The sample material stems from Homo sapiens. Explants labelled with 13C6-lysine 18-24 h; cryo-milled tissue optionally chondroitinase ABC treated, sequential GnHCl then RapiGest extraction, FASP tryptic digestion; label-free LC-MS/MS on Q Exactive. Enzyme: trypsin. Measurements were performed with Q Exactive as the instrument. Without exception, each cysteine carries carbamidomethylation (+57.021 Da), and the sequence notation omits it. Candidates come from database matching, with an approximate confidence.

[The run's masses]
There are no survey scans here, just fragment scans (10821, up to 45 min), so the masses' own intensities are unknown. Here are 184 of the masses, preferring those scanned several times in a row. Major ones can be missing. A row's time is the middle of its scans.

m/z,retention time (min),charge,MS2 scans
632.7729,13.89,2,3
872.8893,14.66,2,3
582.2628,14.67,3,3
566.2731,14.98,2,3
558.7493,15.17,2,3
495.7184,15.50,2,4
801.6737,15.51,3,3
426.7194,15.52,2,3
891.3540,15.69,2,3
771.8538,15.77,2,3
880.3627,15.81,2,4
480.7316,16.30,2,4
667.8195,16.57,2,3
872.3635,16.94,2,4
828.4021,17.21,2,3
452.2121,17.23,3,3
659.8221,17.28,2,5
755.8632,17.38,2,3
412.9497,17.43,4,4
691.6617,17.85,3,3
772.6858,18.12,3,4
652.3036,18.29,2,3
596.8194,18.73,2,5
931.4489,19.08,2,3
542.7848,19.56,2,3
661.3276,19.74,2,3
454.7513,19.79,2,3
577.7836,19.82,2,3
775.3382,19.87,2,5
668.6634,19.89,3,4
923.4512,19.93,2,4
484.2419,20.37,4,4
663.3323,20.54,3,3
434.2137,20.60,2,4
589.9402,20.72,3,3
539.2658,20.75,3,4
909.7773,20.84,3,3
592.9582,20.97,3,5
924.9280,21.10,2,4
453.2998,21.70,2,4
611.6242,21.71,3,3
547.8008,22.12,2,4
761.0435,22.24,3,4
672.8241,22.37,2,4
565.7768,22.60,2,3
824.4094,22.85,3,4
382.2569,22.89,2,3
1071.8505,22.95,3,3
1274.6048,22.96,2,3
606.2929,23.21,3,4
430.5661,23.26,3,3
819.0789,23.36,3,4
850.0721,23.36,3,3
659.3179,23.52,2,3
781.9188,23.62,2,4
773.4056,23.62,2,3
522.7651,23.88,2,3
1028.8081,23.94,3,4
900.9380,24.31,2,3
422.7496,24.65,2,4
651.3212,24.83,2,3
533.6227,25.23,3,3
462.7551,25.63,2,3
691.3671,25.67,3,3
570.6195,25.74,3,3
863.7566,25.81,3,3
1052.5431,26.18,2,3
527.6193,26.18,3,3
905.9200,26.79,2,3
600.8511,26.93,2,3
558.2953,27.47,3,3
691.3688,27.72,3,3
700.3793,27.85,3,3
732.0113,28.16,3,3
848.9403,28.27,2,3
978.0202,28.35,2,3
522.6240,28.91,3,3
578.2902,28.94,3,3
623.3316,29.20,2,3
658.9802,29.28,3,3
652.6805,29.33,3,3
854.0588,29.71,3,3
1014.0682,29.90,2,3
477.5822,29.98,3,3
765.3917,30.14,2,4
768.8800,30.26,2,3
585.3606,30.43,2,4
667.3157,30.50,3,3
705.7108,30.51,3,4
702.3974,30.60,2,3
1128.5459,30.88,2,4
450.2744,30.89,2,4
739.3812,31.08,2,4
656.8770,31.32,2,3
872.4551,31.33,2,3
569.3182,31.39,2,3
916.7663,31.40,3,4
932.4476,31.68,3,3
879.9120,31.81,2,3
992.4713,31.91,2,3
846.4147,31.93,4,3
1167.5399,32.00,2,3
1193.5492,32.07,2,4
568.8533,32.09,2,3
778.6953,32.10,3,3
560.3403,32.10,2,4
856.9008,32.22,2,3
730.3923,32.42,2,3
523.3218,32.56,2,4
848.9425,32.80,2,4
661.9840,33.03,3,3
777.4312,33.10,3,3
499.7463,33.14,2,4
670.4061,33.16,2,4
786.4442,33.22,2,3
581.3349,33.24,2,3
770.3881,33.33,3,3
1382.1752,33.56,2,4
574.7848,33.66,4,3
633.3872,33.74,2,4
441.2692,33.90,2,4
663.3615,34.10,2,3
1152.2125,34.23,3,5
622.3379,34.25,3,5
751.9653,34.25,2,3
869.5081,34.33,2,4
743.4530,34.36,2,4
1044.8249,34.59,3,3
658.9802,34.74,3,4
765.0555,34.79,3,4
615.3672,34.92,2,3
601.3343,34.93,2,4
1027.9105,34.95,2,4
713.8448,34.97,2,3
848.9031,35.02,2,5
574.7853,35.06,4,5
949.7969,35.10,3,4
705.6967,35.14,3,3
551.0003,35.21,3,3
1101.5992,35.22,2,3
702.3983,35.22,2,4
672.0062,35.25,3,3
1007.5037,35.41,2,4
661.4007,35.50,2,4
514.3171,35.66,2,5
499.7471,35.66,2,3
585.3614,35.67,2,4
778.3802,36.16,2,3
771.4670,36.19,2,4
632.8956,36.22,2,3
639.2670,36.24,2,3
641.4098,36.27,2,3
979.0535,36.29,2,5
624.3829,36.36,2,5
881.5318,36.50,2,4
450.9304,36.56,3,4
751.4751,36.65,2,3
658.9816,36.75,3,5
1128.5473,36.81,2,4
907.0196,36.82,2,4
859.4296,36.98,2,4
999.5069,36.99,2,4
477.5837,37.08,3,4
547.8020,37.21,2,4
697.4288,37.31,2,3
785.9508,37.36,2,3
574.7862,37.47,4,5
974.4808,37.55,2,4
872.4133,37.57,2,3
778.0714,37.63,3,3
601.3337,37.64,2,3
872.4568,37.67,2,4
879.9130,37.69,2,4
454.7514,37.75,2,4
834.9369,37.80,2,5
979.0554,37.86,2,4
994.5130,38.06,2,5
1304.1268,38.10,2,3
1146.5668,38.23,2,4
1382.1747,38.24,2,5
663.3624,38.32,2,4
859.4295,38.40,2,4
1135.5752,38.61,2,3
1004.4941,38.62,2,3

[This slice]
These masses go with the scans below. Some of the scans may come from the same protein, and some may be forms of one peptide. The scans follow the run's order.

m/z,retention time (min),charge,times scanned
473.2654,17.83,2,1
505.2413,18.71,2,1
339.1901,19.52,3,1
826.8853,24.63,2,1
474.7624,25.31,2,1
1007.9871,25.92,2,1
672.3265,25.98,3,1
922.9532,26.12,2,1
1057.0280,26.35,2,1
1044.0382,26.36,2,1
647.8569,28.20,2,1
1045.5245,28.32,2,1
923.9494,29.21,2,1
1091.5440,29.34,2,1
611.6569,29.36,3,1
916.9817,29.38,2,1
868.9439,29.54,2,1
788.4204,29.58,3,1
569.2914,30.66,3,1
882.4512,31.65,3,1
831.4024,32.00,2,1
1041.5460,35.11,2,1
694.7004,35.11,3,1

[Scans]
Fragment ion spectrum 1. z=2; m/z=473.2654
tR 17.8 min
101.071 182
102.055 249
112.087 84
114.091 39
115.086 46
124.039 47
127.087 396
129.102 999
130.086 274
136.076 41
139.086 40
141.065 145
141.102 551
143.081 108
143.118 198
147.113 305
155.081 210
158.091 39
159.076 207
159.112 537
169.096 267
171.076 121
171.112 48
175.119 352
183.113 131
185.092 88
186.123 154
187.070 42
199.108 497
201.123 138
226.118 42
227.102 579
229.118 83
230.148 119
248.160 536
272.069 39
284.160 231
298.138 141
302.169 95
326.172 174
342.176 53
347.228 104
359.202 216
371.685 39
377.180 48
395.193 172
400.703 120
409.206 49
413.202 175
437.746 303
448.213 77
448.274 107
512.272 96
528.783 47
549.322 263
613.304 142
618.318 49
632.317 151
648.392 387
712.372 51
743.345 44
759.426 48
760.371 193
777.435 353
Top hit: APEVTTVTK
Est. probability: 0.99
Could also be: none
Ions assigned: 102.055 E immonium, 129.102 y1-H2O+, 130.086 y1-NH3+, 141.102 a2+, 147.113 y1+, 169.096 b2+, 230.148 y2-H2O+, 248.160 y2+, 284.160 int(VTT-H2O), 298.138 b3+, 302.169 int(VTT), 326.172 int(PEV), 347.228 y3+, 437.746 y8++, 448.274 y4+, 549.322 y5+, 648.392 y6+, 759.426 y7-H2O+, 777.435 y7+

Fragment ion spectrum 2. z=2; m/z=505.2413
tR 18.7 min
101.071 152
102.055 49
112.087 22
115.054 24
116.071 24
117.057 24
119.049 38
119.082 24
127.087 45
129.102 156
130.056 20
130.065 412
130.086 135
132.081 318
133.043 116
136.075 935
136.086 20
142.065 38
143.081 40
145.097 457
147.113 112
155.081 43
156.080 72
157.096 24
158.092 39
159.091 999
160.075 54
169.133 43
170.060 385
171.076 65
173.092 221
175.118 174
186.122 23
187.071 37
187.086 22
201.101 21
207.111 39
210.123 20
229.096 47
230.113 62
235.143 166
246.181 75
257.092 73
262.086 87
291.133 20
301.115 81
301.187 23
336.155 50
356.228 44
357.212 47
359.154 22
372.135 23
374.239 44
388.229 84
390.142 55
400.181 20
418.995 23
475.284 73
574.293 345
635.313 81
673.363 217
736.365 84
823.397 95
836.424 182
Top hit: WSTCTQVK
Est. probability: 0.99
Could also be: none
Ions assigned: 101.071 Q immonium, 129.102 y1-H2O+, 130.086 y1-NH3+, 133.043 C(cam) immonium, 147.113 y1+, 159.091 W immonium, 246.181 y2+, 356.228 y3-H2O+, 357.212 y3-NH3+, 372.135 int(CTQ-H2O), 374.239 y3+, 390.142 int(CTQ), 475.284 y4+, 635.313 y5+, 736.365 y6+, 823.397 y7+

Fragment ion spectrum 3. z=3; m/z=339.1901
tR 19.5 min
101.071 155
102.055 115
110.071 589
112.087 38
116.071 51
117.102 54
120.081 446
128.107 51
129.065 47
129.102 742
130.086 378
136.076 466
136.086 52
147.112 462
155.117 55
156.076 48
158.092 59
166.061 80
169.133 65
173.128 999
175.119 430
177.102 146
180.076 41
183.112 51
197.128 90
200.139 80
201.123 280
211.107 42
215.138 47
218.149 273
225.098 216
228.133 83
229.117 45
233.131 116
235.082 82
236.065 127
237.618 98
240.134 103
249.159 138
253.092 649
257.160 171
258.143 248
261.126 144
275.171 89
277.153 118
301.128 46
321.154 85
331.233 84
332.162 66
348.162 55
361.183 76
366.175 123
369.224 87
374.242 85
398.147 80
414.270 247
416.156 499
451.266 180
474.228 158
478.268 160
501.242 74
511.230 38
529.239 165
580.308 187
Top hit: IDHYIVQK
Est. probability: 0.99
Could also be: none
Ions assigned: 101.071 Q immonium, 110.071 H immonium, 129.102 y1-H2O+, 130.086 y1-NH3+, 136.076 Y immonium, 147.112 y1+, 201.123 a2+, 211.107 b2-H2O+, 229.117 b2+, 257.160 y2-H2O+, 258.143 y2-NH3+, 275.171 y2+, 348.162 b3-H2O+, 366.175 b3+, 374.242 y3+, 416.156 int(DHY), 501.242 a4+, 511.230 b4-H2O+, 529.239 b4+

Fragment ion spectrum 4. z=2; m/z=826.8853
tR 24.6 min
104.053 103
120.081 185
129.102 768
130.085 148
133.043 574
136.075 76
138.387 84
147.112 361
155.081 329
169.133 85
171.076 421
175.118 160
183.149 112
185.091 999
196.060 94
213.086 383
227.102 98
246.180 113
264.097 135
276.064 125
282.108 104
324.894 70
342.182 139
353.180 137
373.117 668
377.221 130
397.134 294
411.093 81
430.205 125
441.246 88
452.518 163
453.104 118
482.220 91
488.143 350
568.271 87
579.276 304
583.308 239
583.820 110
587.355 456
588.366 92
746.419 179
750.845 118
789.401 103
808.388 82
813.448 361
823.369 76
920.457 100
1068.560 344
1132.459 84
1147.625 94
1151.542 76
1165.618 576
Top hit: DPCDPPGTPEPIMVK
Est. probability: 0.99
Could also be: none
Ions assigned: 104.053 M immonium, 129.102 y1-H2O+, 130.085 y1-NH3+, 133.043 C(cam) immonium, 147.112 y1+, 155.081 int(PG), 185.091 a2+, 213.086 b2+, 227.102 int(PE), 246.180 y2+, 276.064 int(CD), 342.182 int(PIM), 353.180 int(PPGT), 373.117 b3+, 377.221 y3+, 482.220 int(PGTPE), 488.143 b4+, 579.276 int(PPGTPE), 583.308 y11++, 587.355 y5+, 813.448 y7+, 1068.560 y10+, 1147.625 y11-H2O+, 1165.618 y11+

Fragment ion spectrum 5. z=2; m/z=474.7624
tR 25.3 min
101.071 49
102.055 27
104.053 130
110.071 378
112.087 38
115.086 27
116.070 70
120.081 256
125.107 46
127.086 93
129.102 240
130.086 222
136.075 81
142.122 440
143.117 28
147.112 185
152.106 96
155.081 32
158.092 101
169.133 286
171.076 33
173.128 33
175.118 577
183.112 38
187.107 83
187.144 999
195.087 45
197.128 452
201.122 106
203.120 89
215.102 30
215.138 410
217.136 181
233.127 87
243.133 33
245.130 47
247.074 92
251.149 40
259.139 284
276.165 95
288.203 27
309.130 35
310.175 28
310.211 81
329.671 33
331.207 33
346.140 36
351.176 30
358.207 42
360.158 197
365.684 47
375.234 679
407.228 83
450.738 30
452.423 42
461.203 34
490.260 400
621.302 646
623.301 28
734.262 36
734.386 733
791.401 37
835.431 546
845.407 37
Top hit: ITLMDVTR
Est. probability: 0.99
Could also be: none
Ions assigned: 104.053 M immonium, 112.087 R-NH3 immonium, 158.092 y1-NH3+, 173.128 int(VT-CO), 175.118 y1+, 183.112 int(VT-H2O), 187.107 int(DV-CO), 187.144 a2+, 197.128 b2-H2O+, 201.122 int(VT), 215.102 int(DV), 215.138 b2+, 217.136 int(LM-CO), 245.130 int(LM), 247.074 int(MD), 259.139 y2-NH3+, 276.165 y2+, 310.211 b3-H2O+, 346.140 int(MDV), 358.207 y3-NH3+, 360.158 int(LMD), 375.234 y3+, 461.203 int(TLMD), 490.260 y4+, 621.302 y5+, 734.386 y6+, 835.431 y7+

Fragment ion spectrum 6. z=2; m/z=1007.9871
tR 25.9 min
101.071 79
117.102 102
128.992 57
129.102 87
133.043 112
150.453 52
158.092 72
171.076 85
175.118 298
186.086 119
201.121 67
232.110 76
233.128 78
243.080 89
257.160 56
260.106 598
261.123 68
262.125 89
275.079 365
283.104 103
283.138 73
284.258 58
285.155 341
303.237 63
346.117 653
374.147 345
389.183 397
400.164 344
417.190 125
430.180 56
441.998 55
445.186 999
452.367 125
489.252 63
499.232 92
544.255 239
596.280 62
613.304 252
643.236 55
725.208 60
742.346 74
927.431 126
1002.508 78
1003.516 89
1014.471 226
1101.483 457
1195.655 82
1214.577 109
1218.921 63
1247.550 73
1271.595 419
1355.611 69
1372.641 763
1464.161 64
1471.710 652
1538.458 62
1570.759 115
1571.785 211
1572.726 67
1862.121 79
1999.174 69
Top hit: VCNAVVTGLSSGQEYQFR
Est. probability: 0.99
Could also be: none
Ions assigned: 101.071 Q immonium, 133.043 C(cam) immonium, 158.092 y1-NH3+, 175.118 y1+, 186.086 int(NA), 201.121 int(VT), 232.110 a2+, 260.106 b2+, 275.079 int(CN), 285.155 int(NAV), 346.117 int(CNA), 374.147 b3+, 417.190 a4+, 445.186 b4+, 544.255 b5+, 596.280 y4-NH3+, 613.304 y4+, 742.346 y5+, 927.431 y7+, 1014.471 y8+, 1101.483 y9+, 1214.577 y10+, 1271.595 y11+, 1355.611 y12-NH3+, 1372.641 y12+, 1471.710 y13+, 1570.759 y14+

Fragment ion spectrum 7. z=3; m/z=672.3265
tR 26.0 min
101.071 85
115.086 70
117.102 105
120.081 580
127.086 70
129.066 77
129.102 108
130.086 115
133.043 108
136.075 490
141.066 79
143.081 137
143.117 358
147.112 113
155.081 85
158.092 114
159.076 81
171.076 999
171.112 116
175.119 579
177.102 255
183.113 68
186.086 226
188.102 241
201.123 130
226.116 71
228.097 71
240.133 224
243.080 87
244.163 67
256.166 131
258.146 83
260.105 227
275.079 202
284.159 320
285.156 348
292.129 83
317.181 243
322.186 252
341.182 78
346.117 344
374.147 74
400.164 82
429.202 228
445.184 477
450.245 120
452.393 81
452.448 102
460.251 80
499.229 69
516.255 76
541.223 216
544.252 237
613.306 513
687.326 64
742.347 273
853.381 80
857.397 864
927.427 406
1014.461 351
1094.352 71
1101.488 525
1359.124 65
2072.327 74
The same neutral mass as scan 6, at another charge and at about the same time. Shared peaks include scan 6's b4+, b5+, y1+, y4+, y5+, y7+, y8+ and y9+.
Top hit: VCNAVVTGLSSGQEYQFR
Est. probability: 0.99
Could also be: none
Ions assigned: 101.071 Q immonium, 120.081 F immonium, 133.043 C(cam) immonium, 136.075 Y immonium, 141.066 int(TG-H2O), 143.117 int(AV-CO), 158.092 y1-NH3+, 159.076 int(TG), 171.112 int(AV), 175.119 y1+, 183.113 int(VT-H2O), 186.086 int(NA), 201.123 int(VT), 240.133 int(VTG-H2O), 258.146 int(VTG), 260.105 b2+, 275.079 int(CN), 285.156 int(NAV), 292.129 int(YQ), 322.186 y2+, 346.117 int(CNA), 374.147 b3+, 445.184 b4+, 450.245 y3+, 516.255 a5+, 544.252 b5+, 613.306 y4+, 742.347 y5+, 853.381 y6-NH3+, 927.427 y7+, 1014.461 y8+, 1101.488 y9+

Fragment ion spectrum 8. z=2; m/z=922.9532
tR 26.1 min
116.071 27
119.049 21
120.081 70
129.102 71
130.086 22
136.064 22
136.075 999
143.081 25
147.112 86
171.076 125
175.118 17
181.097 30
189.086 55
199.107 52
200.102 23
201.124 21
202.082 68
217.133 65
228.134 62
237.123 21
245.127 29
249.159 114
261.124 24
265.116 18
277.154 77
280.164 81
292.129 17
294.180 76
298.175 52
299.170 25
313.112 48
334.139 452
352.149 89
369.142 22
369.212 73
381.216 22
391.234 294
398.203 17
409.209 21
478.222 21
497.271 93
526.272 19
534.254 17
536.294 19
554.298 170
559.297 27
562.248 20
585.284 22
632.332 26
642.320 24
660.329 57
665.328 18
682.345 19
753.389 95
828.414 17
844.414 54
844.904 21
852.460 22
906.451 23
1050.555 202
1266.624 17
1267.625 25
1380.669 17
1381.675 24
Top hit: STYLNSEPTVAQYPFK
Est. probability: 0.99
Could also be: none
Ions assigned: 120.081 F immonium, 129.102 y1-H2O+, 130.086 y1-NH3+, 136.075 Y immonium, 147.112 y1+, 171.076 b2-H2O+, 181.097 int(PT-H2O), 189.086 b2+, 199.107 int(PT), 200.102 int(AQ), 201.124 int(TV), 202.082 int(NS), 217.133 int(PF-CO), 228.134 int(LN), 237.123 int(TY-CO), 245.127 int(PF), 261.124 int(YP), 265.116 int(TY), 277.154 y2-NH3+, 280.164 int(PTV-H2O), 292.129 int(QY), 294.180 y2+, 298.175 int(PTV), 299.170 int(VAQ), 334.139 b3-H2O+, 352.149 b3+, 369.212 int(PTVA), 391.234 y3+, 497.271 int(PTVAQ), 554.298 y4+, 562.248 b5-NH3+, 660.329 int(PTVAQY), 665.328 y5-NH3+, 682.345 y5+, 753.389 y6+, 852.460 y7+, 1050.555 y9+, 1266.624 y11+, 1267.625 y11+ iso1, 1380.669 y12+, 1381.675 y12+ iso1

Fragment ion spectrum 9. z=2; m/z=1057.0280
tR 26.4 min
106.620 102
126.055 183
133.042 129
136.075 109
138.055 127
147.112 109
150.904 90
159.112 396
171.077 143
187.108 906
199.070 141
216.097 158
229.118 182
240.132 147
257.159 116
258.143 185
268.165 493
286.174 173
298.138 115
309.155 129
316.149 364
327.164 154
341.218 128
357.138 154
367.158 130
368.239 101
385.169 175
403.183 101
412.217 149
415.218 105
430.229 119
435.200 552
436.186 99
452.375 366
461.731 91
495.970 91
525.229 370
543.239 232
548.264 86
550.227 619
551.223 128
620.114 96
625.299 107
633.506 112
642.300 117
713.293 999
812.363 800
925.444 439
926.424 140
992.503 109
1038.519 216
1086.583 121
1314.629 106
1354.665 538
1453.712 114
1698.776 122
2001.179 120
Top hit: VSVESSAVNTTLIVYDCQK
Est. probability: 0.99
Could also be: none
Ions assigned: 133.042 C(cam) immonium, 136.075 Y immonium, 147.112 y1+, 159.112 a2+, 187.108 b2+, 216.097 int(NT), 229.118 int(VE), 257.159 y2-H2O+, 258.143 y2-NH3+, 268.165 b3-H2O+, 286.174 b3+, 298.138 int(SVE-H2O), 316.149 int(SVE), 403.183 int(SVES), 415.218 b4+, 430.229 int(NTTL), 435.200 y3+, 550.227 y4+, 642.300 b7-H2O+, 713.293 y5+, 812.363 y6+, 925.444 y7+, 1038.519 y8+, 1354.665 y11+

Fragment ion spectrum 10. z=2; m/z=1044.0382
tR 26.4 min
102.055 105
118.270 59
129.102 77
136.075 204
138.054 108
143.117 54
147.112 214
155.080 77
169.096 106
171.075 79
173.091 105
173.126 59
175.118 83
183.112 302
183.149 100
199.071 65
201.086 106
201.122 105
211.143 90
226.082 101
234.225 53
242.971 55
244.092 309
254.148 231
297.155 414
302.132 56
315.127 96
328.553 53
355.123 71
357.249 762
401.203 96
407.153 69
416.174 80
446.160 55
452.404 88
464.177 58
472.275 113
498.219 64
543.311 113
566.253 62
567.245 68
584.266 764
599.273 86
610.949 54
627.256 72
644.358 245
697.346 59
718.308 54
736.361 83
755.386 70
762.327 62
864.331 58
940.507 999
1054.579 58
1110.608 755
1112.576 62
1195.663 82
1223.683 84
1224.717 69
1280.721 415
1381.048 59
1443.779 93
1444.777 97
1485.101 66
Top hit: VTAENEYGIGLPAQTADPIK
Est. probability: 0.99
Could also be: none
Ions assigned: 102.055 E immonium, 129.102 y1-H2O+, 136.075 Y immonium, 147.112 y1+, 155.080 int(TA-H2O), 169.096 int(PA), 173.091 int(TA), 173.126 a2+, 183.112 b2-H2O+, 183.149 int(LP-CO), 201.086 int(AE), 201.122 b2+, 211.143 int(LP), 226.082 int(EN-H2O), 244.092 int(EN), 254.148 b3-H2O+, 297.155 int(PAQ), 302.132 int(TAE), 315.127 int(AEN), 357.249 y3+, 401.203 b4+, 407.153 int(NEY), 416.174 int(TAEN), 464.177 int(NEYG), 472.275 y4+, 498.219 b5-NH3+, 543.311 y5+, 584.266 int(PAQTAD), 627.256 b6-NH3+, 644.358 y6+, 755.386 y7-NH3+, 940.507 y9+, 1110.608 y11+, 1223.683 y12+, 1280.721 y13+, 1443.779 y14+, 1444.777 y14+ iso1

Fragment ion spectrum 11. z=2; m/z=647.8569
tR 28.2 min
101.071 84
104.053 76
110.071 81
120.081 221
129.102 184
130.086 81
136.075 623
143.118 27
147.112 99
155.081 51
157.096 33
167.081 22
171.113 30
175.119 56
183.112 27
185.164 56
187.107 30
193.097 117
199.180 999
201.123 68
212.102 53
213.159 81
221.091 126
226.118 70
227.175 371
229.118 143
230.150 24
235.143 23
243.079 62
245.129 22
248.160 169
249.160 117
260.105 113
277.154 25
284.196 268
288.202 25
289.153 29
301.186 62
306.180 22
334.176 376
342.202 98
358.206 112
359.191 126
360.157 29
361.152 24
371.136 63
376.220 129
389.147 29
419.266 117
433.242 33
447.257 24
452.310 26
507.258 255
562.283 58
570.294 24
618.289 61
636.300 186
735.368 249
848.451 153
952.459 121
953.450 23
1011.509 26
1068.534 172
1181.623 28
Top hit: ILGYIVEMQTK
Est. probability: 0.99
Could also be: none
Ions assigned: 101.071 Q immonium, 104.053 M immonium, 129.102 y1-H2O+, 130.086 y1-NH3+, 136.075 Y immonium, 143.118 int(LG-CO), 147.112 y1+, 171.113 int(LG), 185.164 int(IV-CO), 193.097 int(GY-CO), 199.180 a2+, 201.123 int(VE-CO), 213.159 int(IV), 221.091 int(GY), 227.175 b2+, 229.118 int(VE), 230.150 y2-H2O+, 248.160 y2+, 249.160 int(YI-CO), 260.105 int(MQ), 277.154 int(YI), 284.196 b3+, 334.176 int(LGY), 342.202 int(IVE), 358.206 y3-H2O+, 359.191 y3-NH3+, 360.157 int(VEM), 361.152 int(MQT), 371.136 int(EMQ-H2O), 376.220 y3+, 389.147 int(EMQ), 419.266 a4+, 433.242 int(GYIV), 447.257 b4+, 507.258 y4+, 618.289 y5-H2O+, 636.300 y5+, 735.368 y6+, 848.451 y7+, 1011.509 y8+, 1068.534 y9+, 1181.623 y10+

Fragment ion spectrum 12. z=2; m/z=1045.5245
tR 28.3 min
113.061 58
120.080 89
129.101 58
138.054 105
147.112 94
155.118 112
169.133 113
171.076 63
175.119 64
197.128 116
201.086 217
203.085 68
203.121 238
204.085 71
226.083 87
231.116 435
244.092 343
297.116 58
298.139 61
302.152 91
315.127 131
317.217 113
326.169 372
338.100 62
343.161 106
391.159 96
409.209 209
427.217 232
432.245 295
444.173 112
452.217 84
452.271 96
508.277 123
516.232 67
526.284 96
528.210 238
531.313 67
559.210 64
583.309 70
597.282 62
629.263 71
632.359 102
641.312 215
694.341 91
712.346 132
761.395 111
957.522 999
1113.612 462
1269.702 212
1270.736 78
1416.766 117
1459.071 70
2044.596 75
Top hit: VMAENEFGVGVPVETVDAVK
Est. probability: 0.99
Could also be: none
Ions assigned: 120.080 F immonium, 129.101 y1-H2O+, 147.112 y1+, 169.133 int(VP-CO), 197.128 int(VP), 201.086 int(AE), 203.085 int(MA), 203.121 a2+, 226.083 int(EN-H2O), 231.116 b2+, 244.092 int(EN), 297.116 int(AEN-H2O), 302.152 b3+, 315.127 int(AEN), 317.217 y3+, 326.169 int(PVE), 391.159 int(NEF), 427.217 int(PVET), 432.245 y4+, 444.173 int(AENE), 526.284 int(PVETV), 528.210 b5-NH3+, 531.313 y5+, 632.359 y6+, 641.312 int(PVETVD), 761.395 y7+, 957.522 y9+, 1113.612 y11+, 1269.702 y13+, 1416.766 y14+

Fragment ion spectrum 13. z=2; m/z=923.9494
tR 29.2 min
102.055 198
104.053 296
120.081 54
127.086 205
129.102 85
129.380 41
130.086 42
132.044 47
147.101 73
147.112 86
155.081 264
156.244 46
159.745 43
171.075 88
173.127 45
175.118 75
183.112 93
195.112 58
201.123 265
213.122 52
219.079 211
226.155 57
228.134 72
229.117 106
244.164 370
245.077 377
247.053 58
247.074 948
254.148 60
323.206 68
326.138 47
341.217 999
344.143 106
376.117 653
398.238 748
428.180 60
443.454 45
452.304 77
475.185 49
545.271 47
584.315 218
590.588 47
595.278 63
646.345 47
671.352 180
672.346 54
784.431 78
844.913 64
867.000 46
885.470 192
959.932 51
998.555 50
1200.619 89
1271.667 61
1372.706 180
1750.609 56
Top hit: MDEVTADSITLSWGPPK
Est. probability: 0.99
Could also be: none
Ions assigned: 102.055 E immonium, 104.053 M immonium, 127.086 int(GP-CO), 129.102 y1-H2O+, 130.086 y1-NH3+, 147.112 y1+, 155.081 int(GP), 173.127 int(VT-CO), 183.112 int(VT-H2O), 195.112 int(PP), 201.123 int(VT), 219.079 a2+, 226.155 y2-H2O+, 229.117 int(EV), 244.164 y2+, 245.077 int(DE), 247.074 b2+, 323.206 y3-H2O+, 341.217 y3+, 344.143 int(DEV), 376.117 b3+, 398.238 y4+, 475.185 b4+, 584.315 y5+, 671.352 y6+, 784.431 y7+, 885.470 y8+, 998.555 y9+, 1200.619 y11+, 1271.667 y12+, 1372.706 y13+

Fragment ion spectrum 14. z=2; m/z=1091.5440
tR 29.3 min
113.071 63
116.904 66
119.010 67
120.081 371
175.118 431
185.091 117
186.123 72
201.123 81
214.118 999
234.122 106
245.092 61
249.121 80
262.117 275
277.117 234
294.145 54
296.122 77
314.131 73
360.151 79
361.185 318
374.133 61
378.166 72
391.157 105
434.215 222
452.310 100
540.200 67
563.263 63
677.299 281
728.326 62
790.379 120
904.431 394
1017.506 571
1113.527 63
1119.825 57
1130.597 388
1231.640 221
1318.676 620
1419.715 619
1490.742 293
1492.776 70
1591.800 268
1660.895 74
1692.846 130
Top hit: VNFETTATSTILNINECVR
Est. probability: 0.99
Could also be: none
Ions assigned: 120.081 F immonium, 175.118 y1+, 186.123 a2+, 214.118 b2+, 234.122 int(NF-CO), 249.121 int(FE-CO), 262.117 int(NF), 277.117 int(FE), 360.151 int(FET-H2O), 361.185 b3+, 378.166 int(FET), 391.157 int(NFE), 434.215 y3+, 563.263 y4+, 677.299 y5+, 790.379 y6+, 904.431 y7+, 1017.506 y8+, 1130.597 y9+, 1231.640 y10+, 1318.676 y11+, 1419.715 y12+, 1490.742 y13+, 1591.800 y14+, 1692.846 y15+

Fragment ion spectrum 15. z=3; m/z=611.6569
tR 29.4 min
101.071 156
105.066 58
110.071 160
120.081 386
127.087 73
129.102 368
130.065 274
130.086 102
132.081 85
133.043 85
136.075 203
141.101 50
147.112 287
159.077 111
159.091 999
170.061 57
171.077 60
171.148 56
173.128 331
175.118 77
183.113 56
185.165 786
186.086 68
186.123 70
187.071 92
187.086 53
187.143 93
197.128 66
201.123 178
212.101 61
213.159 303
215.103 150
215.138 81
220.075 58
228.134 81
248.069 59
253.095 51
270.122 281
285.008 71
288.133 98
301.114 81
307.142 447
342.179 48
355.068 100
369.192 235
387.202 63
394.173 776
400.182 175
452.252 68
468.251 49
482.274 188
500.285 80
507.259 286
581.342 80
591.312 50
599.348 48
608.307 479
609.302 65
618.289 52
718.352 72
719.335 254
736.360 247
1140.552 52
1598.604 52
Top hit: LVWTVVDANVQTLSCK
Est. probability: 0.99
Could also be: none
Ions assigned: 101.071 Q immonium, 129.102 y1-H2O+, 130.086 y1-NH3+, 133.043 C(cam) immonium, 147.112 y1+, 159.077 int(DA-CO), 159.091 W immonium, 173.128 int(TV-CO), 183.113 int(TV-H2O), 185.165 a2+, 186.086 int(AN), 187.071 int(DA), 187.143 int(TL-CO), 197.128 int(TL-H2O), 201.123 int(TV), 213.159 b2+, 215.103 int(VD), 215.138 int(TL), 220.075 int(SC-CO), 228.134 int(VQ), 248.069 int(SC), 270.122 int(WT-H2O), 288.133 int(WT), 301.114 int(DAN), 307.142 y2+, 342.179 int(NVQ), 369.192 int(VWT-H2O), 387.202 int(VWT), 394.173 y3+, 400.182 int(VDAN), 482.274 b4-H2O+, 500.285 b4+, 507.259 y4+, 581.342 b5-H2O+, 599.348 b5+, 608.307 y5+, 718.352 y6-H2O+, 719.335 y6-NH3+, 736.360 y6+

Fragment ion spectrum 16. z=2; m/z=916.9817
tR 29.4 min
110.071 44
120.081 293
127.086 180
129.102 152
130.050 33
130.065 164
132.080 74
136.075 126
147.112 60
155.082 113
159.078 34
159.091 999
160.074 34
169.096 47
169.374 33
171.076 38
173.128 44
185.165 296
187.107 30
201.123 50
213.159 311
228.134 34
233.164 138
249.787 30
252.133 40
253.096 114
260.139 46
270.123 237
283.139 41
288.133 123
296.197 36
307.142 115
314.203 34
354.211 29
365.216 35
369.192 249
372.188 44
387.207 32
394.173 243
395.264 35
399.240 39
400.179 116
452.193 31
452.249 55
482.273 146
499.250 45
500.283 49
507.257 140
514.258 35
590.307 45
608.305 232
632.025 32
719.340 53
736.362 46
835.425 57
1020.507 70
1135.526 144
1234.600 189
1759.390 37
Same neutral mass as scan 15, at another charge and at about the same time. Shared peaks include scan 15's b2+, b4+, y1+, y2+, y3+, y4+, y5+ and y6+.
Top hit: LVWTVVDANVQTLSCK
Est. probability: 0.99
Could also be: none
Ions assigned: 129.102 y1-H2O+, 147.112 y1+, 159.091 W immonium, 173.128 int(TV-CO), 185.165 a2+, 201.123 int(TV), 213.159 b2+, 228.134 int(VQ), 260.139 int(WT-CO), 270.123 int(WT-H2O), 288.133 int(WT), 307.142 y2+, 394.173 y3+, 399.240 b3+, 400.179 int(VDAN), 482.273 b4-H2O+, 500.283 b4+, 507.257 y4+, 608.305 y5+, 719.340 y6-NH3+, 736.362 y6+, 835.425 y7+, 1020.507 y9+, 1135.526 y10+, 1234.600 y11+

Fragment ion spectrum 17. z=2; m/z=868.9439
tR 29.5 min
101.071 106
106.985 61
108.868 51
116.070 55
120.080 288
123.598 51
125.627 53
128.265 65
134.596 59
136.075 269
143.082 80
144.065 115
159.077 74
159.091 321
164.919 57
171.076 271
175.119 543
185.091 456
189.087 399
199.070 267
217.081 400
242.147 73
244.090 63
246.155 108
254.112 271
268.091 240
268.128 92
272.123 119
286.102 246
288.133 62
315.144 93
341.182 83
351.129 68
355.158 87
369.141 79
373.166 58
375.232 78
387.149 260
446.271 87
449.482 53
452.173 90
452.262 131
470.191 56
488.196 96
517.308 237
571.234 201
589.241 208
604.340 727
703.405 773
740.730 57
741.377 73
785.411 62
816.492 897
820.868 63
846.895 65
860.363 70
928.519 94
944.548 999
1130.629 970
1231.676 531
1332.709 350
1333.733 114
Top hit: DTSTTTWQIVSATVAR
Est. probability: 0.99
Could also be: none
Ions assigned: 101.071 Q immonium, 159.077 int(SA), 159.091 W immonium, 175.119 y1+, 189.087 a2+, 199.070 b2-H2O+, 217.081 b2+, 242.147 int(QI), 246.155 y2+, 286.102 b3-H2O+, 288.133 int(TW), 315.144 int(WQ), 387.149 b4-H2O+, 446.271 y4+, 488.196 b5-H2O+, 517.308 y5+, 589.241 b6-H2O+, 604.340 y6+, 703.405 y7+, 816.492 y8+, 944.548 y9+, 1130.629 y10+, 1231.676 y11+

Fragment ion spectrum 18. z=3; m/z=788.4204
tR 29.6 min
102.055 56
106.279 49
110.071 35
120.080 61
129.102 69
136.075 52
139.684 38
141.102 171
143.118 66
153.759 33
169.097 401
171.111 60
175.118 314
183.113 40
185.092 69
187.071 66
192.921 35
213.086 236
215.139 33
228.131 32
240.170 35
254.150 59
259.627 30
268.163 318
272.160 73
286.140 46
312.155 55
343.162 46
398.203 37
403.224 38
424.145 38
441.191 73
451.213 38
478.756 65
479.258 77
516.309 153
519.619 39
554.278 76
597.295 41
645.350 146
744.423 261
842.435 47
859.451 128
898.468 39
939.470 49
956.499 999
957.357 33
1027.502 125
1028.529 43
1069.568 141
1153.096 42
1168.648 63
Top hit: ISAINDAGVGEPAVIPDVEIVER
Est. probability: 0.99
Could also be: none
Ions assigned: 102.055 E immonium, 141.102 int(PA-CO), 143.118 int(AV-CO), 169.097 int(PA), 171.111 int(AV), 175.118 y1+, 183.113 b2-H2O+, 185.092 int(PD-CO), 187.071 int(DA), 213.086 int(PD), 254.150 b3-H2O+, 268.163 int(PAV), 272.160 b3+, 286.140 int(VGE), 312.155 int(PDV), 343.162 int(IND), 403.224 y3+, 478.756 y8++, 479.258 y8++ iso1, 516.309 y4+, 554.278 int(PDVEI), 597.295 b6-NH3+, 645.350 y5+, 744.423 y6+, 842.435 y7-NH3+, 859.451 y7+, 898.468 b10+, 939.470 y8-NH3+, 956.499 y8+, 1027.502 b11+, 1069.568 y9+, 1168.648 y10+

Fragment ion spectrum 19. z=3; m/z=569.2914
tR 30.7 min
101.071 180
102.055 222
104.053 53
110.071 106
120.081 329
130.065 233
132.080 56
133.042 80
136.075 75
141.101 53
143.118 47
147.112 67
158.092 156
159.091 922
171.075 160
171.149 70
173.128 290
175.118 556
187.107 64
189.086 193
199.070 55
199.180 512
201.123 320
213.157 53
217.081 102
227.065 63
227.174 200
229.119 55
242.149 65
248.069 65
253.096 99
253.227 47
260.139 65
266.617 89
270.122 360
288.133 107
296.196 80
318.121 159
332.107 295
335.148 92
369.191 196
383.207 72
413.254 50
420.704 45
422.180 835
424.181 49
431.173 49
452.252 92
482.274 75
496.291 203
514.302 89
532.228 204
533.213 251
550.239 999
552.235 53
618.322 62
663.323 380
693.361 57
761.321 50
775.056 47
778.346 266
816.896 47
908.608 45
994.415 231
Top hit: LLWTVVSEDIQSCR
Est. probability: 0.99
Could also be: none
Ions assigned: 101.071 Q immonium, 102.055 E immonium, 133.042 C(cam) immonium, 158.092 y1-NH3+, 159.091 W immonium, 173.128 int(TV-CO), 175.118 y1+, 187.107 int(VS), 189.086 int(SE-CO), 199.070 int(SE-H2O), 199.180 a2+, 201.123 int(TV), 217.081 int(SE), 227.174 b2+, 229.119 int(DI), 242.149 int(IQ), 248.069 int(SC), 260.139 int(WT-CO), 266.617 y4-H2O++, 270.122 int(WT-H2O), 288.133 int(WT), 318.121 y2-NH3+, 332.107 int(SED), 335.148 y2+, 413.254 b3+, 422.180 y3+, 431.173 int(VSED), 496.291 b4-H2O+, 514.302 b4+, 532.228 y4-H2O+, 533.213 y4-NH3+, 550.239 y4+, 663.323 y5+, 761.321 y6-NH3+, 778.346 y6+, 994.415 y8+

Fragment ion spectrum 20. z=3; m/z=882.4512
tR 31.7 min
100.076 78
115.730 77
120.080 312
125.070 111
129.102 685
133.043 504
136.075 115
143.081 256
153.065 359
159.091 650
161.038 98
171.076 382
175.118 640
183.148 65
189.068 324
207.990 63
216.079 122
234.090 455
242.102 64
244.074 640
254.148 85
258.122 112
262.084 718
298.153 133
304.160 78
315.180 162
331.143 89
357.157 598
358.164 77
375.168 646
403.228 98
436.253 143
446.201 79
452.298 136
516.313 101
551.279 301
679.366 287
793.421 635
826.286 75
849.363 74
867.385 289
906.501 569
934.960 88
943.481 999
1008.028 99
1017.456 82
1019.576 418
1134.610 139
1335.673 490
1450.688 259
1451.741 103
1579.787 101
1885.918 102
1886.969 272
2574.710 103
Top hit: CTLAWKPPLQDGGSDIINYIVER
Est. probability: 0.99
Could also be: none
Ions assigned: 133.043 a1+, 136.075 Y immonium, 159.091 W immonium, 175.118 y1+, 234.090 a2+, 244.074 b2-H2O+, 258.122 int(AW), 262.084 b2+, 304.160 y2+, 315.180 int(WK), 357.157 b3-H2O+, 375.168 b3+, 403.228 y3+, 436.253 int(PPLQ), 446.201 b4+, 516.313 y4+, 551.279 int(PPLQD), 679.366 y5+, 793.421 y6+, 906.501 y7+, 934.960 y17-NH3++, 943.481 y17++, 1019.576 y8+, 1134.610 y9+, 1335.673 y12+

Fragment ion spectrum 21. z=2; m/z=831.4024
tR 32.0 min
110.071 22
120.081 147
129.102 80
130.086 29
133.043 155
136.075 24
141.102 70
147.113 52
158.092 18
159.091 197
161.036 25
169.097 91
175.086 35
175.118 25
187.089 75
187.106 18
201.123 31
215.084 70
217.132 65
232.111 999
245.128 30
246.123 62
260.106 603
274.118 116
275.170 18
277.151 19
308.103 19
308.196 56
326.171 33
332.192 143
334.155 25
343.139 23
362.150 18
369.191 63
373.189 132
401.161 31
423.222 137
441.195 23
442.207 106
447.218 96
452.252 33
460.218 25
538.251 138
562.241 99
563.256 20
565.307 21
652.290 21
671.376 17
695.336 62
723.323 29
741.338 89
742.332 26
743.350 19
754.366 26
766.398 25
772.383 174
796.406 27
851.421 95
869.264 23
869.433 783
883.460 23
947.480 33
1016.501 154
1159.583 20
Top hit: CVLSWFPPLDDGGAK
Est. probability: 0.99
Could also be: none
Ions assigned: 120.081 F immonium, 129.102 y1-H2O+, 130.086 y1-NH3+, 133.043 a1+, 147.113 y1+, 159.091 W immonium, 201.123 y2-NH3+, 217.132 int(FP-CO), 232.111 a2+, 245.128 int(FP), 246.123 int(SW-CO), 260.106 b2+, 274.118 int(SW), 275.170 y3+, 308.196 int(PPL), 326.171 int(PLD), 332.192 y4+, 334.155 int(WF), 373.189 b3+, 423.222 int(PPLD), 441.195 int(PLDD), 442.207 b4-H2O+, 447.218 y5+, 460.218 b4+, 538.251 int(PPLDD), 562.241 y6+, 754.366 y8-H2O+, 772.383 y8+, 851.421 y9-H2O+, 869.433 y9+, 1016.501 y10+

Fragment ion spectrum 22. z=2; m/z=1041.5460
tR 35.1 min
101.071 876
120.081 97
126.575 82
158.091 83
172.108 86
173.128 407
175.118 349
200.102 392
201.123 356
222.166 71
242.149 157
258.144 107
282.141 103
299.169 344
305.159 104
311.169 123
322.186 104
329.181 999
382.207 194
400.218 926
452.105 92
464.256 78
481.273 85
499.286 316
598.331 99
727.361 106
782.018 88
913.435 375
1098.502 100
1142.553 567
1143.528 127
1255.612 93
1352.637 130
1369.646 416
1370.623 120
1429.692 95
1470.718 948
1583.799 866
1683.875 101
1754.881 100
Top hit: SLQAVITNLTQGEEYLFR
Est. probability: 0.99
Could also be: none
Ions assigned: 101.071 Q immonium, 120.081 F immonium, 158.091 y1-NH3+, 172.108 int(QA-CO), 173.128 a2+, 175.118 y1+, 200.102 int(QA), 201.123 b2+, 242.149 int(LQ), 299.169 int(QAV), 305.159 y2-NH3+, 311.169 b3-H2O+, 322.186 y2+, 329.181 b3+, 382.207 b4-H2O+, 400.218 b4+, 481.273 b5-H2O+, 499.286 b5+, 598.331 y4+, 913.435 y7+, 1142.553 y9+, 1352.637 y11-NH3+, 1470.718 y12+, 1583.799 y13+

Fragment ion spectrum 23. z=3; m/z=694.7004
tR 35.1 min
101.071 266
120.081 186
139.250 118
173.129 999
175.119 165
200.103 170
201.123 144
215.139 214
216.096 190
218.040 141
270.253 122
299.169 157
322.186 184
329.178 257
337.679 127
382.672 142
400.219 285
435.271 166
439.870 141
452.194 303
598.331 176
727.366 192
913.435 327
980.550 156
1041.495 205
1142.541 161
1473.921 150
The same neutral mass as scan 22, in a different charge state and at about the same time. Shared peaks include scan 22's b2+, b3+, b4+, y1+, y2+, y4+, y7+ and y9+.
Top hit: SLQAVITNLTQGEEYLFR
Est. probability: 0.99
Could also be: none
Ions assigned: 101.071 Q immonium, 120.081 F immonium, 173.129 a2+, 175.119 y1+, 200.103 int(QA), 201.123 b2+, 215.139 int(IT), 216.096 int(TN), 299.169 int(QAV), 322.186 y2+, 329.178 b3+, 400.219 b4+, 435.271 y3+, 598.331 y4+, 727.366 y5+, 913.435 y7+, 1041.495 y8+, 1142.541 y9+

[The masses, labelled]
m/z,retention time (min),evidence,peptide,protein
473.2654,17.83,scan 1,APEVTTVTK,TTN
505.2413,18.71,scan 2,WSTCTQVK,TTN
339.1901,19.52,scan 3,IDHYIVQK,TTN
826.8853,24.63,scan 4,DPCDPPGTPEPIMVK,TTN
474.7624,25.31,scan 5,ITLMDVTR,TTN
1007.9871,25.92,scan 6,VCNAVVTGLSSGQEYQFR,TTN
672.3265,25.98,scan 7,VCNAVVTGLSSGQEYQFR,TTN
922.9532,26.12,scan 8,STYLNSEPTVAQYPFK,TTN
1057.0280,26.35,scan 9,VSVESSAVNTTLIVYDCQK,TTN
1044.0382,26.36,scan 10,VTAENEYGIGLPAQTADPIK,TTN
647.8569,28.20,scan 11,ILGYIVEMQTK,TTN
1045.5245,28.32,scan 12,VMAENEFGVGVPVETVDAVK,TTN
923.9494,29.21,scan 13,MDEVTADSITLSWGPPK,TTN
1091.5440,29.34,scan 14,VNFETTATSTILNINECVR,TTN
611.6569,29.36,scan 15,LVWTVVDANVQTLSCK,TTN
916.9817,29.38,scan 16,LVWTVVDANVQTLSCK,TTN
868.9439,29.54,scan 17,DTSTTTWQIVSATVAR,TTN
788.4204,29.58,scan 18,ISAINDAGVGEPAVIPDVEIVER,TTN
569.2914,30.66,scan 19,LLWTVVSEDIQSCR,TTN
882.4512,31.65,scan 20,CTLAWKPPLQDGGSDIINYIVER,TTN
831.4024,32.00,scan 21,CVLSWFPPLDDGGAK,TTN
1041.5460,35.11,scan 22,SLQAVITNLTQGEEYLFR,TTN
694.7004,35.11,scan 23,SLQAVITNLTQGEEYLFR,TTN

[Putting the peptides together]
- Scans 1, 2, 3, 4, 5, 6, 7, 8, 9, 10, 11, 12, 13, 14, 15, 16, 17, 18, 19, 20, 21, 22 and 23: 20 peptides of Titin (TTN, Q8WZ42). These scans cover residues 20956-20974, 21444-21457, 21675-21697, 22039-22057, 22499-22521, 22982-22989, 23007-23017, 23177-23193, 23209-23224, 23251-23266, 23581-23603, 23609-23624, 23669-23677, 24034-24053, 24112-24129, 24446-24460, 25116-25135, 25194-25211 and 26269-26276 of its 34350 residues.